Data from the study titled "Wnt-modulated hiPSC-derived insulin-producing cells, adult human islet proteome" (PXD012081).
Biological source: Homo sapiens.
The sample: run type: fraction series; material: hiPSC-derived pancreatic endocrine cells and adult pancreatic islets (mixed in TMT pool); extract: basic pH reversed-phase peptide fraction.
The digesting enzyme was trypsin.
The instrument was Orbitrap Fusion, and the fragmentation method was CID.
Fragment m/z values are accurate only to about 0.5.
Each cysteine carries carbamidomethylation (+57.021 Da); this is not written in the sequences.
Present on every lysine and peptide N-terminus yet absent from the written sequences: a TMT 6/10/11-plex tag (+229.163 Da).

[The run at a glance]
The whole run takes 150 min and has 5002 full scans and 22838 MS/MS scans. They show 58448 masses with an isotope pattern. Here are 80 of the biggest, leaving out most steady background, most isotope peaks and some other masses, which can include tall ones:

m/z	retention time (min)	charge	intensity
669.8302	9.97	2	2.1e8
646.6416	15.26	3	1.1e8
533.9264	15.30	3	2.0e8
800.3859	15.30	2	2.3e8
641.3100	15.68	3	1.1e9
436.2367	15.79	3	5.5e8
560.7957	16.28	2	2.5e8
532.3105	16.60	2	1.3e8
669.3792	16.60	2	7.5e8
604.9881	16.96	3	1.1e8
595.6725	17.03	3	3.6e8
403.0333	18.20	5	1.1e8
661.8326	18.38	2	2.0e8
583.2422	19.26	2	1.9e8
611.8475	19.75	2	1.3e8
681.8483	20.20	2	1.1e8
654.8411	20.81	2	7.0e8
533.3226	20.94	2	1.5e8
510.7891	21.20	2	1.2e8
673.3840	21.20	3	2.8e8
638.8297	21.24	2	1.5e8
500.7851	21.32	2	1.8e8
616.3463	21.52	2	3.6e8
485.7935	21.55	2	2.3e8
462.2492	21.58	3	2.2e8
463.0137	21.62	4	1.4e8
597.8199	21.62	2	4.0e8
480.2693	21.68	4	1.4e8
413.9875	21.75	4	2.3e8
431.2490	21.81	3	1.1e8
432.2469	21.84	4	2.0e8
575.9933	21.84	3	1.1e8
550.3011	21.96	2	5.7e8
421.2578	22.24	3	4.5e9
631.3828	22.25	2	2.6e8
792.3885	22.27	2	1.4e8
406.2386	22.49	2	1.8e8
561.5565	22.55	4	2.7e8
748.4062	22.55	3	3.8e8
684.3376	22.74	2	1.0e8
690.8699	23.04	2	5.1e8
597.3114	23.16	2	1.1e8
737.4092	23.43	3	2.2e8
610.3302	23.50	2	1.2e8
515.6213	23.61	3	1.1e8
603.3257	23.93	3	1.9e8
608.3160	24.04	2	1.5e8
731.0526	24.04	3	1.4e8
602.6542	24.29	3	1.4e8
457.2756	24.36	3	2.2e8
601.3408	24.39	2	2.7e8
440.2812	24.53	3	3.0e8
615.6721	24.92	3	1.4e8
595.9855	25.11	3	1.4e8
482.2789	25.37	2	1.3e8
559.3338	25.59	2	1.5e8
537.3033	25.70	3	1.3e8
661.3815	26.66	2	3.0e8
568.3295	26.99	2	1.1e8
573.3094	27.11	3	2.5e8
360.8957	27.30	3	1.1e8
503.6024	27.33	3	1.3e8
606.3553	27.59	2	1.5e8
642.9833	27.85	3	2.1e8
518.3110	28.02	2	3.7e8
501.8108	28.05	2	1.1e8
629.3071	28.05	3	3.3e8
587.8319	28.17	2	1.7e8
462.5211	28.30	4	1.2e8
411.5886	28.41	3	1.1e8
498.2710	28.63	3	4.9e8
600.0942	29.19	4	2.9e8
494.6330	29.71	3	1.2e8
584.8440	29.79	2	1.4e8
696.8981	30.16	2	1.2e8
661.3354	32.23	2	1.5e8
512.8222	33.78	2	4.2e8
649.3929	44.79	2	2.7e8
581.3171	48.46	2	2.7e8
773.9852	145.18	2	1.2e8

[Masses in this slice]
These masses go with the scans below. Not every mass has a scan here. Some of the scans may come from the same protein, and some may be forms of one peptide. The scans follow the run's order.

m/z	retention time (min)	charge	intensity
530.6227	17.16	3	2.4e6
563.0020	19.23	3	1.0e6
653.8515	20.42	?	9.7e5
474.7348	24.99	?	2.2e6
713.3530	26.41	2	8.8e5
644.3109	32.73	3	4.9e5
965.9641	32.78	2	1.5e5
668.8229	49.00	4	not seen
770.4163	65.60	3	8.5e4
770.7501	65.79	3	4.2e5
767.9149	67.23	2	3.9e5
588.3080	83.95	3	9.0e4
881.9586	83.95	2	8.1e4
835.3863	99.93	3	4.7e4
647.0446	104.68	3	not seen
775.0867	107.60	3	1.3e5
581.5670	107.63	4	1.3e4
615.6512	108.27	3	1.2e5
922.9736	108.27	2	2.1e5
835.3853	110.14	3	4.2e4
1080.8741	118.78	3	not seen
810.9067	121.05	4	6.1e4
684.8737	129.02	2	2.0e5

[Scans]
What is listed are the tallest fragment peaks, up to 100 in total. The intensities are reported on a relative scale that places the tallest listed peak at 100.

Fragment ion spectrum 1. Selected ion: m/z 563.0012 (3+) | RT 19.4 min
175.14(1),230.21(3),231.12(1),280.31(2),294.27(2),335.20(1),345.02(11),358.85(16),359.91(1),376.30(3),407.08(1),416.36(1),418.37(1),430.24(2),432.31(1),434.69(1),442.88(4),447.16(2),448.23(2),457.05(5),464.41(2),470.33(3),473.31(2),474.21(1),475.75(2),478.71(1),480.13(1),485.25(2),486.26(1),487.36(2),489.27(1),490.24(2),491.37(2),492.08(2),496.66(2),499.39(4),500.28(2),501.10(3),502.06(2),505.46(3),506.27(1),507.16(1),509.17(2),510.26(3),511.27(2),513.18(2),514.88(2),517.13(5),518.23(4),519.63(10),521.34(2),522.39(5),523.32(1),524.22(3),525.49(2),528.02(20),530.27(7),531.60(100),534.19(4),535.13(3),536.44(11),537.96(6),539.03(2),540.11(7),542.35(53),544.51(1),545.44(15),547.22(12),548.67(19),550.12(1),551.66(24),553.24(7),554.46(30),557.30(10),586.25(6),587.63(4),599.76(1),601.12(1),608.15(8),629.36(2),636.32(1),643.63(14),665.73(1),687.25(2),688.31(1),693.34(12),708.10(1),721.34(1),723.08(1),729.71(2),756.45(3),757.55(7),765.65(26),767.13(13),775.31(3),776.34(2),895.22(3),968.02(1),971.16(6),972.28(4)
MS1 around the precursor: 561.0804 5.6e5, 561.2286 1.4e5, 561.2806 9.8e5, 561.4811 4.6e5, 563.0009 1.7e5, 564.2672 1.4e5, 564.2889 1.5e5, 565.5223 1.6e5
Candidate sequences:
* KEPVSTNAVQR: 0.98
Protein: Pseudouridylate synthase RPUSD4, mitochondrial (RPUSD4, Q96CM3)
Fragment annotation: y6^2 345.02, y7 775.31, b2^2 358.85, b7^2 608.15, b8^2 643.63, b9^2 693.34, precursor-H2O^3 557.30, y7 isotope 776.34

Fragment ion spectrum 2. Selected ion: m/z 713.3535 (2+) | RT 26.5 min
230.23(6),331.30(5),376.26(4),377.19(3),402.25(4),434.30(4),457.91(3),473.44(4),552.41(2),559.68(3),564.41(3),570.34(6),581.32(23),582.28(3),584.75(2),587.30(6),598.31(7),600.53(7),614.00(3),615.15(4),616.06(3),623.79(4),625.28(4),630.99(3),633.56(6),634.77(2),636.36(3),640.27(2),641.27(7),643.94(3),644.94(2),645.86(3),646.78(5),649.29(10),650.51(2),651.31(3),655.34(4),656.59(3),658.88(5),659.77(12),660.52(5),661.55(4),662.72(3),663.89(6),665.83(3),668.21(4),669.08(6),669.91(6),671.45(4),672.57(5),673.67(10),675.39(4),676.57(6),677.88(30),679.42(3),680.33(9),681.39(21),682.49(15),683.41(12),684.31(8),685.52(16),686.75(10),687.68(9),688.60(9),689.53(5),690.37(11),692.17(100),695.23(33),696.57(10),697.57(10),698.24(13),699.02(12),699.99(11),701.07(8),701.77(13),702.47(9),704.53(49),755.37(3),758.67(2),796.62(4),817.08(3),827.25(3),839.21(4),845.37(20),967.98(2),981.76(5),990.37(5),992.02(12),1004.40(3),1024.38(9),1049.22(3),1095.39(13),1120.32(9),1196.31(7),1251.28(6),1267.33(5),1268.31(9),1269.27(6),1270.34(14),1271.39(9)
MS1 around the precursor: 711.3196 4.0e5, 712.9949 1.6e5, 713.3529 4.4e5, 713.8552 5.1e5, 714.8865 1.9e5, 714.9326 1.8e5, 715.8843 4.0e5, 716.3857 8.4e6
Candidate sequences:
* TAGQEEFGAMR: 0.99
Protein: Ras-related protein R-Ras2 (RRAS2, P62070) (or a close relative)
Fragment annotation: y4 434.30, y5 581.32, y7 839.21, y9 1024.38, y10 1095.39, b1 331.30, b2 402.25, b4 587.30, b6 845.37, b9 1120.32, y6-H2O 692.17, b4-NH3 570.34, b5-H2O 698.24, b6-H2O 827.25, precursor-H2O^2 704.53, y5 isotope 582.28

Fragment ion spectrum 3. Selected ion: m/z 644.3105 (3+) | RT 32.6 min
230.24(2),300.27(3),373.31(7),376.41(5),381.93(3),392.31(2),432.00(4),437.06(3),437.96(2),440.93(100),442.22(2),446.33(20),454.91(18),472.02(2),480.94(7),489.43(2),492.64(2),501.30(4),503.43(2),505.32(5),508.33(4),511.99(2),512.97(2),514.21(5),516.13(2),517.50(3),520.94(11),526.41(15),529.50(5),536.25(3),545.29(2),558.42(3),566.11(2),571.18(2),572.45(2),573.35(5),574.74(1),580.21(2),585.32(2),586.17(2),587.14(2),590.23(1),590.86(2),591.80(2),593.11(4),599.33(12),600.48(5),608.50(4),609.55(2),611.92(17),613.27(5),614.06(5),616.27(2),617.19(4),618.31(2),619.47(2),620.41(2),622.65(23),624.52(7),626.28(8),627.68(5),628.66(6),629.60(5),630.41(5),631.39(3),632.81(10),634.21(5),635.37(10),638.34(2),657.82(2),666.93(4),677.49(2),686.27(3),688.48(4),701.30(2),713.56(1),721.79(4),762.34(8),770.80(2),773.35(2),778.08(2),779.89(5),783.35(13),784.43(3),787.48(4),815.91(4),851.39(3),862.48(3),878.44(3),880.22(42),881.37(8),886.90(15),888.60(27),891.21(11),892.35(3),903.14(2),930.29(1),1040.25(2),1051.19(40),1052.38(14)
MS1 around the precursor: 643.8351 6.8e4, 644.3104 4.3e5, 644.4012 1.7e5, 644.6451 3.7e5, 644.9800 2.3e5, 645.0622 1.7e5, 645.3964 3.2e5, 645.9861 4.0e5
Candidate sequences:
* FQEQECPPSPEPTR: 0.99
Protein: Ras-related protein R-Ras2 (RRAS2, P62070)
Fragment annotation: y3 373.31, y5 599.33, y6 686.27, y7 783.35, y8 880.22, y8^2 440.93, y9^2 520.94, y10^2 585.32, b2 505.32, b3 634.21, b4 762.34, b5 891.21, b5^2 446.33, b6 1051.19, b6^2 526.41, b3-H2O 616.27, y5 isotope 600.48, y7 isotope 784.43, y8 isotope 881.37, b5 isotope 892.35, b6 isotope 1052.38

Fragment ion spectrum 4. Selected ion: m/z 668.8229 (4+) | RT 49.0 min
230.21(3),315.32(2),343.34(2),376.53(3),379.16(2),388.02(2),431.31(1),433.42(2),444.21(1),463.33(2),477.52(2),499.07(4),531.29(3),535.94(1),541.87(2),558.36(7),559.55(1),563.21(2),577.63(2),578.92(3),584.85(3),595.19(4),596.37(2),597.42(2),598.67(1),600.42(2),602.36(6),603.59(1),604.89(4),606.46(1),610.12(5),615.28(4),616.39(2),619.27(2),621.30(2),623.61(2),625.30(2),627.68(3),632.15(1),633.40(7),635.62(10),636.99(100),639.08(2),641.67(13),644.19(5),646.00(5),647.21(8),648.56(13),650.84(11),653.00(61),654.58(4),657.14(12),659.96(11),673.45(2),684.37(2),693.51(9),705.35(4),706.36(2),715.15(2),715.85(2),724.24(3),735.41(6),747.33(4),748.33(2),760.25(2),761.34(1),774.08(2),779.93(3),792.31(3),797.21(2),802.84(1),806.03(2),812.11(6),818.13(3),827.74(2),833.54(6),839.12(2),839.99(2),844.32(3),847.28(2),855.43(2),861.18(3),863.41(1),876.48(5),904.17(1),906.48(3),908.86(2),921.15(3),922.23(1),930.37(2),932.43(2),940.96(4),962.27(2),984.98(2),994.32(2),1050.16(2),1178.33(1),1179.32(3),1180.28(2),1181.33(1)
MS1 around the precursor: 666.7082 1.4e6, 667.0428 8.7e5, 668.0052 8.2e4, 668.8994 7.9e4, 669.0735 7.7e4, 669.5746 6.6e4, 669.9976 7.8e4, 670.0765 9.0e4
Candidate sequences:
* DVNFSEEEFQKHEGM[Oxidation]SER: 0.99
Protein: RILP-like protein 1 (RILPL1, Q5EBL4)
Fragment annotation: y5 595.19, y6 724.24, y7 861.18, y10^2 747.33, y11^2 812.11, y12^2 876.48, y13^2 940.96, b3 558.36, b4 705.35, b5 792.31, b11^2 906.48, b13^3 693.51, y7-NH3 844.32, b3 isotope 559.55, y5 isotope 596.37, b4 isotope 706.36

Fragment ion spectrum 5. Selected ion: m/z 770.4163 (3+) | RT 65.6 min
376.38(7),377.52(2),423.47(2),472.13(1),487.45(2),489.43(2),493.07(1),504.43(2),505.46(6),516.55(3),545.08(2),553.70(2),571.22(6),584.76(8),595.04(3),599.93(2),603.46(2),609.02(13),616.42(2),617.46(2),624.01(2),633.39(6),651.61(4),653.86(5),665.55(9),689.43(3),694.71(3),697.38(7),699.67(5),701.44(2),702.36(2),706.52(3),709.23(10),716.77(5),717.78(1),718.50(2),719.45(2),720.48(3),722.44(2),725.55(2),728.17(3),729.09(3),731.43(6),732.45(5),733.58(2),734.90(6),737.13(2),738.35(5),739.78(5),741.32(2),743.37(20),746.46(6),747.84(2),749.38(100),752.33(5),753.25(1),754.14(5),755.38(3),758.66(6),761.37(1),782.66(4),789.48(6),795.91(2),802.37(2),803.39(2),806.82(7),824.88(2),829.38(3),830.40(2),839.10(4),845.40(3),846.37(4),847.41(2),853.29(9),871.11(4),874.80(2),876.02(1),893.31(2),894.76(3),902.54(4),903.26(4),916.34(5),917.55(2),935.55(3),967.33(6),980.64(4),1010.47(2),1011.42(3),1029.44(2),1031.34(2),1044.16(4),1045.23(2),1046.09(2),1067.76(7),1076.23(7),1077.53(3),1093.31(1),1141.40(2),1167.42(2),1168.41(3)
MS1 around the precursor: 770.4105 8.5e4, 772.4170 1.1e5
Candidate sequences:
* REGSFPQGQLSM[Oxidation]LQEK: 0.98
Protein: Alpha-mannosidase 2 (MAN2A1, Q16706)
Fragment annotation: y1 376.38, y2 505.46, y3 633.39, y4 746.46, y6 980.64, b9^2 609.02, b10^2 665.55, b11^2 709.23, y11-H2O^2 743.37, y1 isotope 377.52

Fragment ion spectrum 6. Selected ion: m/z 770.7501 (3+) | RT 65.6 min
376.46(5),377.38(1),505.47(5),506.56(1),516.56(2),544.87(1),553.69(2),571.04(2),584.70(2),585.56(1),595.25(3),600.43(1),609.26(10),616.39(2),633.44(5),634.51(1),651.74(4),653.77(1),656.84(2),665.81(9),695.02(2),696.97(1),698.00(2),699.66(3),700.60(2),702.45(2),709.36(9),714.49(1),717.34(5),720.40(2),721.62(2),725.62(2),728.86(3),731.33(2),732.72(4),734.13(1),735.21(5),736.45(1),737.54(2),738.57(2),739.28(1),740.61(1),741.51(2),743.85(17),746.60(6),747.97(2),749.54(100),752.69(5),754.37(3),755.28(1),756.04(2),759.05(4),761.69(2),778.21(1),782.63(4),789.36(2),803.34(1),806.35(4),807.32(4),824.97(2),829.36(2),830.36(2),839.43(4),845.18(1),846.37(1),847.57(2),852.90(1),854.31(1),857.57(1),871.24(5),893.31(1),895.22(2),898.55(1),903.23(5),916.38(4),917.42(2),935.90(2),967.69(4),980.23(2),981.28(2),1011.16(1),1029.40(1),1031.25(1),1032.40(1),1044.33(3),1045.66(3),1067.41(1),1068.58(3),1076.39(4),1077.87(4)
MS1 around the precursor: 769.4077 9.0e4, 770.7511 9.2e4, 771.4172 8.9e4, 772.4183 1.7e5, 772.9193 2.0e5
Candidate sequences:
* REGSFPQGQLSM[Oxidation]LQEK via the M+1 peak: 0.80
* REGSFPQGQ[Deamidated]LSM[Oxidation]LQEK: 0.10
* REGSFPQ[Deamidated]GQLSM[Oxidation]LQEK: 0.05
Protein: Alpha-mannosidase 2 (MAN2A1, Q16706)
Fragment annotation for the first candidate: y1 376.46, y2 505.47, y3 633.44, y4 746.60, y11^2 752.69, b9^2 609.26, b10^2 665.81, b11^2 709.36, b12^2 782.63, b14^2 903.23, b15^2 967.69, y11-H2O^2 or y11-NH3^2 743.85, y1 isotope 377.38, y2 isotope 506.56, y3 isotope 634.51

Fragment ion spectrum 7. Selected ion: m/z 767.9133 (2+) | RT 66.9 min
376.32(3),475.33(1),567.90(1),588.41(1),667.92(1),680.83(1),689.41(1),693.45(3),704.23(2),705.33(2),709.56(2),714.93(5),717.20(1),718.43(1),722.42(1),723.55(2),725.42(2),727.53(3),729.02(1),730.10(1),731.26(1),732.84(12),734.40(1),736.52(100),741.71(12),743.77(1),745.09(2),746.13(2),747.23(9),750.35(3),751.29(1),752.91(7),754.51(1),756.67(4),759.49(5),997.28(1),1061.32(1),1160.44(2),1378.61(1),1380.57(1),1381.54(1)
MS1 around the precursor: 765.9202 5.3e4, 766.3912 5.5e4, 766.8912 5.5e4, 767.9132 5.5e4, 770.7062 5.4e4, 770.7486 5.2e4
Candidate sequences:
* DM[Oxidation]EYYLVK: 0.65
Protein: Histone-lysine N-methyltransferase SUV39H2 (SUV39H2, Q9H5I1), if the peptide is right
Fragment annotation: y1 376.32

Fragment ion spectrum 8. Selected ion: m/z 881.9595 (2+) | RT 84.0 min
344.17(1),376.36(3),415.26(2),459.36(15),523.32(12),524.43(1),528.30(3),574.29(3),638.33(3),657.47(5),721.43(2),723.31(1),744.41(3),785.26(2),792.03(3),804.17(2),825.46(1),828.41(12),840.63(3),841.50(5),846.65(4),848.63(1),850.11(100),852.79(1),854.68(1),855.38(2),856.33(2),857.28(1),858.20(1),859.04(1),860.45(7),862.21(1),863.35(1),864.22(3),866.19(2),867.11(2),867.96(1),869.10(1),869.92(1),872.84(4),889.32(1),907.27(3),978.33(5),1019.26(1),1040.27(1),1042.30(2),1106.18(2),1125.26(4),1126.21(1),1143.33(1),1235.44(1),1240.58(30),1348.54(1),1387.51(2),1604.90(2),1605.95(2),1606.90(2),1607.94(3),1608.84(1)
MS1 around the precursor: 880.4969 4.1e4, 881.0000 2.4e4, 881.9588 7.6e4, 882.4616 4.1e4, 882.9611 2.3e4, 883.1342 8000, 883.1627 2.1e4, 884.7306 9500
Candidate sequences:
* NALESYAFN[Deamidated]M[Oxidation]K: 0.99
Protein: Heat shock 70 kDa protein 1A (HSPA1A, P0DMV8) (or a close relative)
Fragment annotation: y1 376.36, y2 523.32, y3 638.33, y5 856.33, b3 528.30, b4 657.47, b5 744.41, b6 907.27, b7 978.33, b9 1240.58, precursor-H2O^2 872.84, y2 isotope 524.43, y5 isotope 857.28

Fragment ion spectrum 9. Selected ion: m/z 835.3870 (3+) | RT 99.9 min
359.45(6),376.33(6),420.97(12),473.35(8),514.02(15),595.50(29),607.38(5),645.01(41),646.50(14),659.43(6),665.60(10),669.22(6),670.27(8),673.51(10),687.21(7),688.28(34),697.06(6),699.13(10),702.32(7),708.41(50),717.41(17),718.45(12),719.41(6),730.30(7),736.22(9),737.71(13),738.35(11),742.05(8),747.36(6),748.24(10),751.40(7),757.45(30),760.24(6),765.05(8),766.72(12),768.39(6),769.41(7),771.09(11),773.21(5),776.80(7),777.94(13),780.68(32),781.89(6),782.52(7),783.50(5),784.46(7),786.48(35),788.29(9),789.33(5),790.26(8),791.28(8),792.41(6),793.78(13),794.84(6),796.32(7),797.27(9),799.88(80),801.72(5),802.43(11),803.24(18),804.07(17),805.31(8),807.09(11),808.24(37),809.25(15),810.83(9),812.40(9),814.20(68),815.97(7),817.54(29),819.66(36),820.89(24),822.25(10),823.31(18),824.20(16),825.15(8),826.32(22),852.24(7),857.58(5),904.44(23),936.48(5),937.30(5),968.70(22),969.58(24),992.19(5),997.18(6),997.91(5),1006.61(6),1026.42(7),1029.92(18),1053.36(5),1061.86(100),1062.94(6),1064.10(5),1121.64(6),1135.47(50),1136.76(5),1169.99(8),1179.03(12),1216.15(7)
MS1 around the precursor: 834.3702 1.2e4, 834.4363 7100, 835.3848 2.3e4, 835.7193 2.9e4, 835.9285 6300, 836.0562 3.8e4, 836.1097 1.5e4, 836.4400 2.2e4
Candidate sequences:
* RAFVHWYVGEGM[Oxidation]EEGEFSE: 0.99
Protein: Tubulin alpha-1A chain (TUBA1A, Q71U36) (or a close relative)
Fragment annotation: y7 826.32, b5^2 420.97, b6^2 514.02, b7^2 595.50, b8^2 645.01, b9^2 673.51, b10^2 738.35, b11^2 766.72, b13^2 904.44, b14^3 646.50, b16^2 1061.86, b16^3 708.41, b17^2 1135.47, b18^2 1179.03, b18^3 786.48, b17^3 or b11-H2O^2 757.45

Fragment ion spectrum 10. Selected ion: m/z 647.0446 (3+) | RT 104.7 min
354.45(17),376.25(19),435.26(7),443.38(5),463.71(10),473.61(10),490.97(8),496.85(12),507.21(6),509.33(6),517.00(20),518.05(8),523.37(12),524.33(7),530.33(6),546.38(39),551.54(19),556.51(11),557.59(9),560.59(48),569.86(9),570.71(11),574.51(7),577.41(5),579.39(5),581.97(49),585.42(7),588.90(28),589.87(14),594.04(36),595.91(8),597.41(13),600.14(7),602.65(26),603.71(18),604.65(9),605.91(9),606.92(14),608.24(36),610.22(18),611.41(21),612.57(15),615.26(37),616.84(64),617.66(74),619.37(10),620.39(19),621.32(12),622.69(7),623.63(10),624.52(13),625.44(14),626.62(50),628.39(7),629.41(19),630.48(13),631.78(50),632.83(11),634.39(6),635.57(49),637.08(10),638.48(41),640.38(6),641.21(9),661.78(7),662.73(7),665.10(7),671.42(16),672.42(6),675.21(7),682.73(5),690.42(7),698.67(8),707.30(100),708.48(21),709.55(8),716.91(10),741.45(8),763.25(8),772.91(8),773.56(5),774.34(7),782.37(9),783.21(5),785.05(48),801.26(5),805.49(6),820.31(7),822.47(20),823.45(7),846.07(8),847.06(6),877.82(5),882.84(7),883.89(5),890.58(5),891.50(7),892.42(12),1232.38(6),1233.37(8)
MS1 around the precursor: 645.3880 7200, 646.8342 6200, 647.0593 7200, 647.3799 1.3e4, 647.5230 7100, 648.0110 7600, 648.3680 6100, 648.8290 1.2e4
Candidate sequences:
* RGVSQQFSLPSFK: 0.98
Protein: E3 ubiquitin-protein ligase MGRN1 (MGRN1, O60291)
Fragment annotation: y1 376.25, y2 523.37, y3 610.22, y4 707.30, y4^2 354.45, y5 820.31, b4 629.41, b7^2 517.00, b8^2 560.59, b9^2 616.84, b12^2 782.37, b4-H2O 611.41, precursor-H2O^3 641.21, y4 isotope 708.48

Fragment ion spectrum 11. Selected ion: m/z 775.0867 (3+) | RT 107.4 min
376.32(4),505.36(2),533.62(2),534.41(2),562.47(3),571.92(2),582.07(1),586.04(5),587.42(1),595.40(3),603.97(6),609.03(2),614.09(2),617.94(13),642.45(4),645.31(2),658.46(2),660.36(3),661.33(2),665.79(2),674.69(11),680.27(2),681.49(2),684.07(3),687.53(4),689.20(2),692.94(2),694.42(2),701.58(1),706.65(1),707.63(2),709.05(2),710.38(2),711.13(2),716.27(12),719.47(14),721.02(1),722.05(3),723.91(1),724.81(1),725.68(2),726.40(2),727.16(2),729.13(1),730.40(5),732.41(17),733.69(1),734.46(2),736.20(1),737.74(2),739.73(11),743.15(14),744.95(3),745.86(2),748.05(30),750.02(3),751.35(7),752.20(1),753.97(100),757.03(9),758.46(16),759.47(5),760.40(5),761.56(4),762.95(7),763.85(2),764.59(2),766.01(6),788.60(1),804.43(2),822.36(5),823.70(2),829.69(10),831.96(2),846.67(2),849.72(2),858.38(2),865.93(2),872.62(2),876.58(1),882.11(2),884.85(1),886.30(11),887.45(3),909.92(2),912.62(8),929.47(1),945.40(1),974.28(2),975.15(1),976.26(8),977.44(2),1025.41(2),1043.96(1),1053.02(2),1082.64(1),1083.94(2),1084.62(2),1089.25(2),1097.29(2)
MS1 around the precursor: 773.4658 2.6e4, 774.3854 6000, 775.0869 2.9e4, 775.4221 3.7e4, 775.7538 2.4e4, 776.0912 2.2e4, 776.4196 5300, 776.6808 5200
Candidate sequences:
* GM[Oxidation]APNGLPNHIM[Oxidation]APVWK: 0.99
Protein: General transcription factor 3C polypeptide 2 (GTF3C2, Q8WUA4)
Fragment annotation: y1 376.32, y2 562.47, y4 758.46, y5 829.69, y6 976.26, y10^2 719.47, y14^2 909.92, b5 716.27, b7 886.30, b10^2 617.94, b11^2 674.69, b12^2 748.05, y4 isotope 759.47, b7 isotope 887.45, y6 isotope 977.44

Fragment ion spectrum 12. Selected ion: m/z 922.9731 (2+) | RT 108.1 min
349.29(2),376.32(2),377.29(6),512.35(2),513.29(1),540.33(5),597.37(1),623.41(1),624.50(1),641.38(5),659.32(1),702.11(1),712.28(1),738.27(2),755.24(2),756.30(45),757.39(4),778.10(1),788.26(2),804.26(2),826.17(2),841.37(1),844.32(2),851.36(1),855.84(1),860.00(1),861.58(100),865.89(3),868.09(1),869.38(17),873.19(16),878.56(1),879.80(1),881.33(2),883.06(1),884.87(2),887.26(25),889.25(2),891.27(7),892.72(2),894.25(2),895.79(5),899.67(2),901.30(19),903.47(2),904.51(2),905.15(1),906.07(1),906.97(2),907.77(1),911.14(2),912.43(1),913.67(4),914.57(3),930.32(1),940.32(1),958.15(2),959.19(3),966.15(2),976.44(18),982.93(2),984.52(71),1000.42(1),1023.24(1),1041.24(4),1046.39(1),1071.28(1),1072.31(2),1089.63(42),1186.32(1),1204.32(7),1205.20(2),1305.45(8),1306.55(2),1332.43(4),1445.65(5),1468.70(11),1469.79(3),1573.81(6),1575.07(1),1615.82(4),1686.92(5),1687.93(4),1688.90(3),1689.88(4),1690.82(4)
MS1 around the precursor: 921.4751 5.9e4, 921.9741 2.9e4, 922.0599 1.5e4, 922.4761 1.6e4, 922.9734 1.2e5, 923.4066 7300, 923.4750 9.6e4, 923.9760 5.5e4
Candidate sequences:
* FYTDLN[Deamidated]GYQIQPR: 0.99
Protein: Alpha-mannosidase 2 (MAN2A1, Q16706)
Fragment annotation: y6 804.26, y7 861.58, y8 976.44, y9 1089.63, y11 1305.45, y12 1468.70, b1 377.29, b2 540.33, b4 756.30, b5 869.38, b6 984.52, b9 1332.43, b10 1445.65, b11 1573.81, y7-NH3 844.32, a1 349.29, a2 512.35, b4 isotope 757.39, y11 isotope 1306.55, y12 isotope 1469.79

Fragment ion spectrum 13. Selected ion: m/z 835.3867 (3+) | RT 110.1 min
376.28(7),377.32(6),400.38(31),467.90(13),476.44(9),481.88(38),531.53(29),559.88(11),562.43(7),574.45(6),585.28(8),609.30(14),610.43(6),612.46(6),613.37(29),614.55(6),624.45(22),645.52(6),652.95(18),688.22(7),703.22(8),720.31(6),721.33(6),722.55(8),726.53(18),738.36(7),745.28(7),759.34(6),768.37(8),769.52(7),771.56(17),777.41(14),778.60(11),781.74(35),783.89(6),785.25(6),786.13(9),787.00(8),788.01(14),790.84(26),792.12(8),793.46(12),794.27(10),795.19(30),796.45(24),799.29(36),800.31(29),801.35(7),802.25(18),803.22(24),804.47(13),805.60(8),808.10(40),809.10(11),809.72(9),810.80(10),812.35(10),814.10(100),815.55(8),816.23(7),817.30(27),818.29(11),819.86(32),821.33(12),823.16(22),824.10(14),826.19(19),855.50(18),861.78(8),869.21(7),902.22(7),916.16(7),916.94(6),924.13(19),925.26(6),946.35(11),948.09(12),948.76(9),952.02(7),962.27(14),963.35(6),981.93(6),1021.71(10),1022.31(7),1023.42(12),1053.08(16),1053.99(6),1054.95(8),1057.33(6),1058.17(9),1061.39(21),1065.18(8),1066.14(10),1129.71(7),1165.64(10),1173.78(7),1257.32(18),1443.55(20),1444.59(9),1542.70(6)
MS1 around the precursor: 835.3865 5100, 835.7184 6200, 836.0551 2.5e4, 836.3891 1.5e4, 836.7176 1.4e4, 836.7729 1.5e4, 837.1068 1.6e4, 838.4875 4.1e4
Candidate sequences:
* FVHWYVGEGM[Oxidation]EEGEFSEAR: 0.99
Protein: Tubulin alpha-1A chain (TUBA1A, Q71U36) (or a close relative)
Fragment annotation: y7 795.19, y8 924.13, y11 1257.32, y13 1443.55, y14^2 771.56, y16^2 946.35, b4 799.29, b4^2 400.38, b5 962.27, b5^2 481.88, b6 1061.39, b7^2 559.88, b8^2 624.45, b9^2 652.95, b10^2 726.53, b11^2 790.84, b12^2 855.50, b14^2 948.76, b15^2 1021.71, b18^2 1165.64, b11-H2O^2 781.74, a3 585.28, y8 isotope 925.26, b5 isotope 963.35, y13 isotope 1444.59

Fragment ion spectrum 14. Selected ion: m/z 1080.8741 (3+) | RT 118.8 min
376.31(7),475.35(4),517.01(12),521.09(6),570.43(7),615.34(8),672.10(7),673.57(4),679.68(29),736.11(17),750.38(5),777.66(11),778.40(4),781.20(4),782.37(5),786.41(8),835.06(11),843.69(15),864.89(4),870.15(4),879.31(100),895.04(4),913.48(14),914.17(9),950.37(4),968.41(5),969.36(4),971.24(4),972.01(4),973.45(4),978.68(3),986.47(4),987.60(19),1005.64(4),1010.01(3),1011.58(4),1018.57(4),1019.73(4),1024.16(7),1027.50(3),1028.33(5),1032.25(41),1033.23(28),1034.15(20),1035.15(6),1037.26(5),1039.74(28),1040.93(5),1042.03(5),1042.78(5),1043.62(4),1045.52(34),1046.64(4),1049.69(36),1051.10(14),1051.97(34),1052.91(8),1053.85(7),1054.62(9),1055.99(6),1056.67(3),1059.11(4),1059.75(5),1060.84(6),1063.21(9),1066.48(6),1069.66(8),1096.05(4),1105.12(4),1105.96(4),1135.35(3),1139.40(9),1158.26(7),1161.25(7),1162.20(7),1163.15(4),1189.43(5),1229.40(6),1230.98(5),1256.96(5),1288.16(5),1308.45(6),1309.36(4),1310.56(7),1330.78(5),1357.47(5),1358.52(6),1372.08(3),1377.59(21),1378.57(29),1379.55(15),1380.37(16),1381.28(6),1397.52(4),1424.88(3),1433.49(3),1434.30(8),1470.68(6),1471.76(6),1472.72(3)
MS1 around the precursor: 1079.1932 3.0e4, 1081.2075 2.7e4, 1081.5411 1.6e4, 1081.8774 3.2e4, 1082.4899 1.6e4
Candidate sequences: unidentified

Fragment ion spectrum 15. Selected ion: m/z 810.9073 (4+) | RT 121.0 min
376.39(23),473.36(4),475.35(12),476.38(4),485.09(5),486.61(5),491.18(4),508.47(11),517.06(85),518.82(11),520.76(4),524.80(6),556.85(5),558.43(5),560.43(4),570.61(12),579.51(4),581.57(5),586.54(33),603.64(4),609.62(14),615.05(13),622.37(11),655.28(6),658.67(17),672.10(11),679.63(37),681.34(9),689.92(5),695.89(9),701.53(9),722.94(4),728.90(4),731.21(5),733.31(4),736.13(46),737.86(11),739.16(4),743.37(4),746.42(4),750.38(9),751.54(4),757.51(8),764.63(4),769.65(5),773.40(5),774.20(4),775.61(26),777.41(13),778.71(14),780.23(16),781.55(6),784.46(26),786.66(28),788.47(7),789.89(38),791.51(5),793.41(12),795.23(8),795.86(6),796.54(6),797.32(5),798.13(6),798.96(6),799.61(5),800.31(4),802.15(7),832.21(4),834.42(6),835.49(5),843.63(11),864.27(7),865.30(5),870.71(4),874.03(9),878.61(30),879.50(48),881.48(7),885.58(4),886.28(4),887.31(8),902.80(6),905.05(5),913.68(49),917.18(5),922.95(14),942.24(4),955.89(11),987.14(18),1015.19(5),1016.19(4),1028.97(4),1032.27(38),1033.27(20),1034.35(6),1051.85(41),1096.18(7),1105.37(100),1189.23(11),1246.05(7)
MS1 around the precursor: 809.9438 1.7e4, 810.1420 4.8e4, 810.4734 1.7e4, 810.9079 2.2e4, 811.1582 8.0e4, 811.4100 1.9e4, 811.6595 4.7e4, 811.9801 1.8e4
Candidate sequences: no peptide assigned

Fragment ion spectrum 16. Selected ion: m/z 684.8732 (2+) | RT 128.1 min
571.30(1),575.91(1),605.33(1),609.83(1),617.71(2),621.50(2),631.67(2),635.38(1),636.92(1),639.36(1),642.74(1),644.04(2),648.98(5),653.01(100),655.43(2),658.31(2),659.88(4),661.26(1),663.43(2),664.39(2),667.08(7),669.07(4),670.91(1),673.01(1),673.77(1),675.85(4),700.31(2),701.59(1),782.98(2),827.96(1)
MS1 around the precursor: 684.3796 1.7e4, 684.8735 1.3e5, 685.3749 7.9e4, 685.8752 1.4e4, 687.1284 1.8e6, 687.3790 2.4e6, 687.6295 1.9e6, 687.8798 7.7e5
Candidate sequences:
* EIVEM[Oxidation]LFSR: 0.90
Protein: Superkiller complex protein 2 (SKIC2, Q15477)
Fragment annotation: precursor-H2O^2 675.85

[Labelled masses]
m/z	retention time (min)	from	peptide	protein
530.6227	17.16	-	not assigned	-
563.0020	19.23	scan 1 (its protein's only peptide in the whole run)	KEPVSTNAVQR	RPUSD4 (rests on one peptide)
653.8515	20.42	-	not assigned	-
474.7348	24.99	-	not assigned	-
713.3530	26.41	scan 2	TAGQEEFGAMR	RRAS2 (or a close relative)
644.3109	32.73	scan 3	FQEQECPPSPEPTR	RRAS2
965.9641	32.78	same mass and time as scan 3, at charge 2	FQEQECPPSPEPTR	RRAS2
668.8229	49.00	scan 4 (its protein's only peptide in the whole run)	DVNFSEEEFQKHEGM[Oxidation]SER	RILPL1 (rests on one peptide)
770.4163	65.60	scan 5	REGSFPQGQLSM[Oxidation]LQEK	MAN2A1
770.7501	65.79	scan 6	REGSFPQGQLSM[Oxidation]LQEK via the M+1 peak (uncertain)	MAN2A1
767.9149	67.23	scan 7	DM[Oxidation]EYYLVK (uncertain)	SUV39H2, if the peptide is right
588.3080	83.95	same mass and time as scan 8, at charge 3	NALESYAFN[Deamidated]M[Oxidation]K	HSPA1A (or a close relative)
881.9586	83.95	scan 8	NALESYAFN[Deamidated]M[Oxidation]K	HSPA1A (or a close relative)
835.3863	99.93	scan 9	RAFVHWYVGEGM[Oxidation]EEGEFSE	TUBA1A (or a close relative)
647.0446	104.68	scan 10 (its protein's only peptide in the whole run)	RGVSQQFSLPSFK	MGRN1 (rests on one peptide)
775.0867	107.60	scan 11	GM[Oxidation]APNGLPNHIM[Oxidation]APVWK	GTF3C2
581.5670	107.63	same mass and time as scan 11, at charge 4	GM[Oxidation]APNGLPNHIM[Oxidation]APVWK	GTF3C2
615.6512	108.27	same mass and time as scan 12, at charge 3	FYTDLN[Deamidated]GYQIQPR	MAN2A1
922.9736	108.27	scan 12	FYTDLN[Deamidated]GYQIQPR	MAN2A1
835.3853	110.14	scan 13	FVHWYVGEGM[Oxidation]EEGEFSEAR	TUBA1A (or a close relative)
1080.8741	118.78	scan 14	not assigned	-
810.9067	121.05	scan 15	not assigned	-
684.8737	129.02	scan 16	EIVEM[Oxidation]LFSR	SKIC2

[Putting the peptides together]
- Scans 2 and 3: 2 peptides of Ras-related protein R-Ras2 (RRAS2, P62070). These scans cover residues 69-79 and 178-191 of its 204 residues. 1 of the peptides could also come from a close relative.
- Scans 5, 6 and 12: 2 peptides of Alpha-mannosidase 2 (MAN2A1, Q16706). These scans cover residues 39-54 and 892-904 of its 1144 residues.
- Scans 9 and 13: 2 peptides of Tubulin alpha-1A chain (TUBA1A, Q71U36). These scans cover residues 402-422 of its 451 residues. Each could also come from a close relative.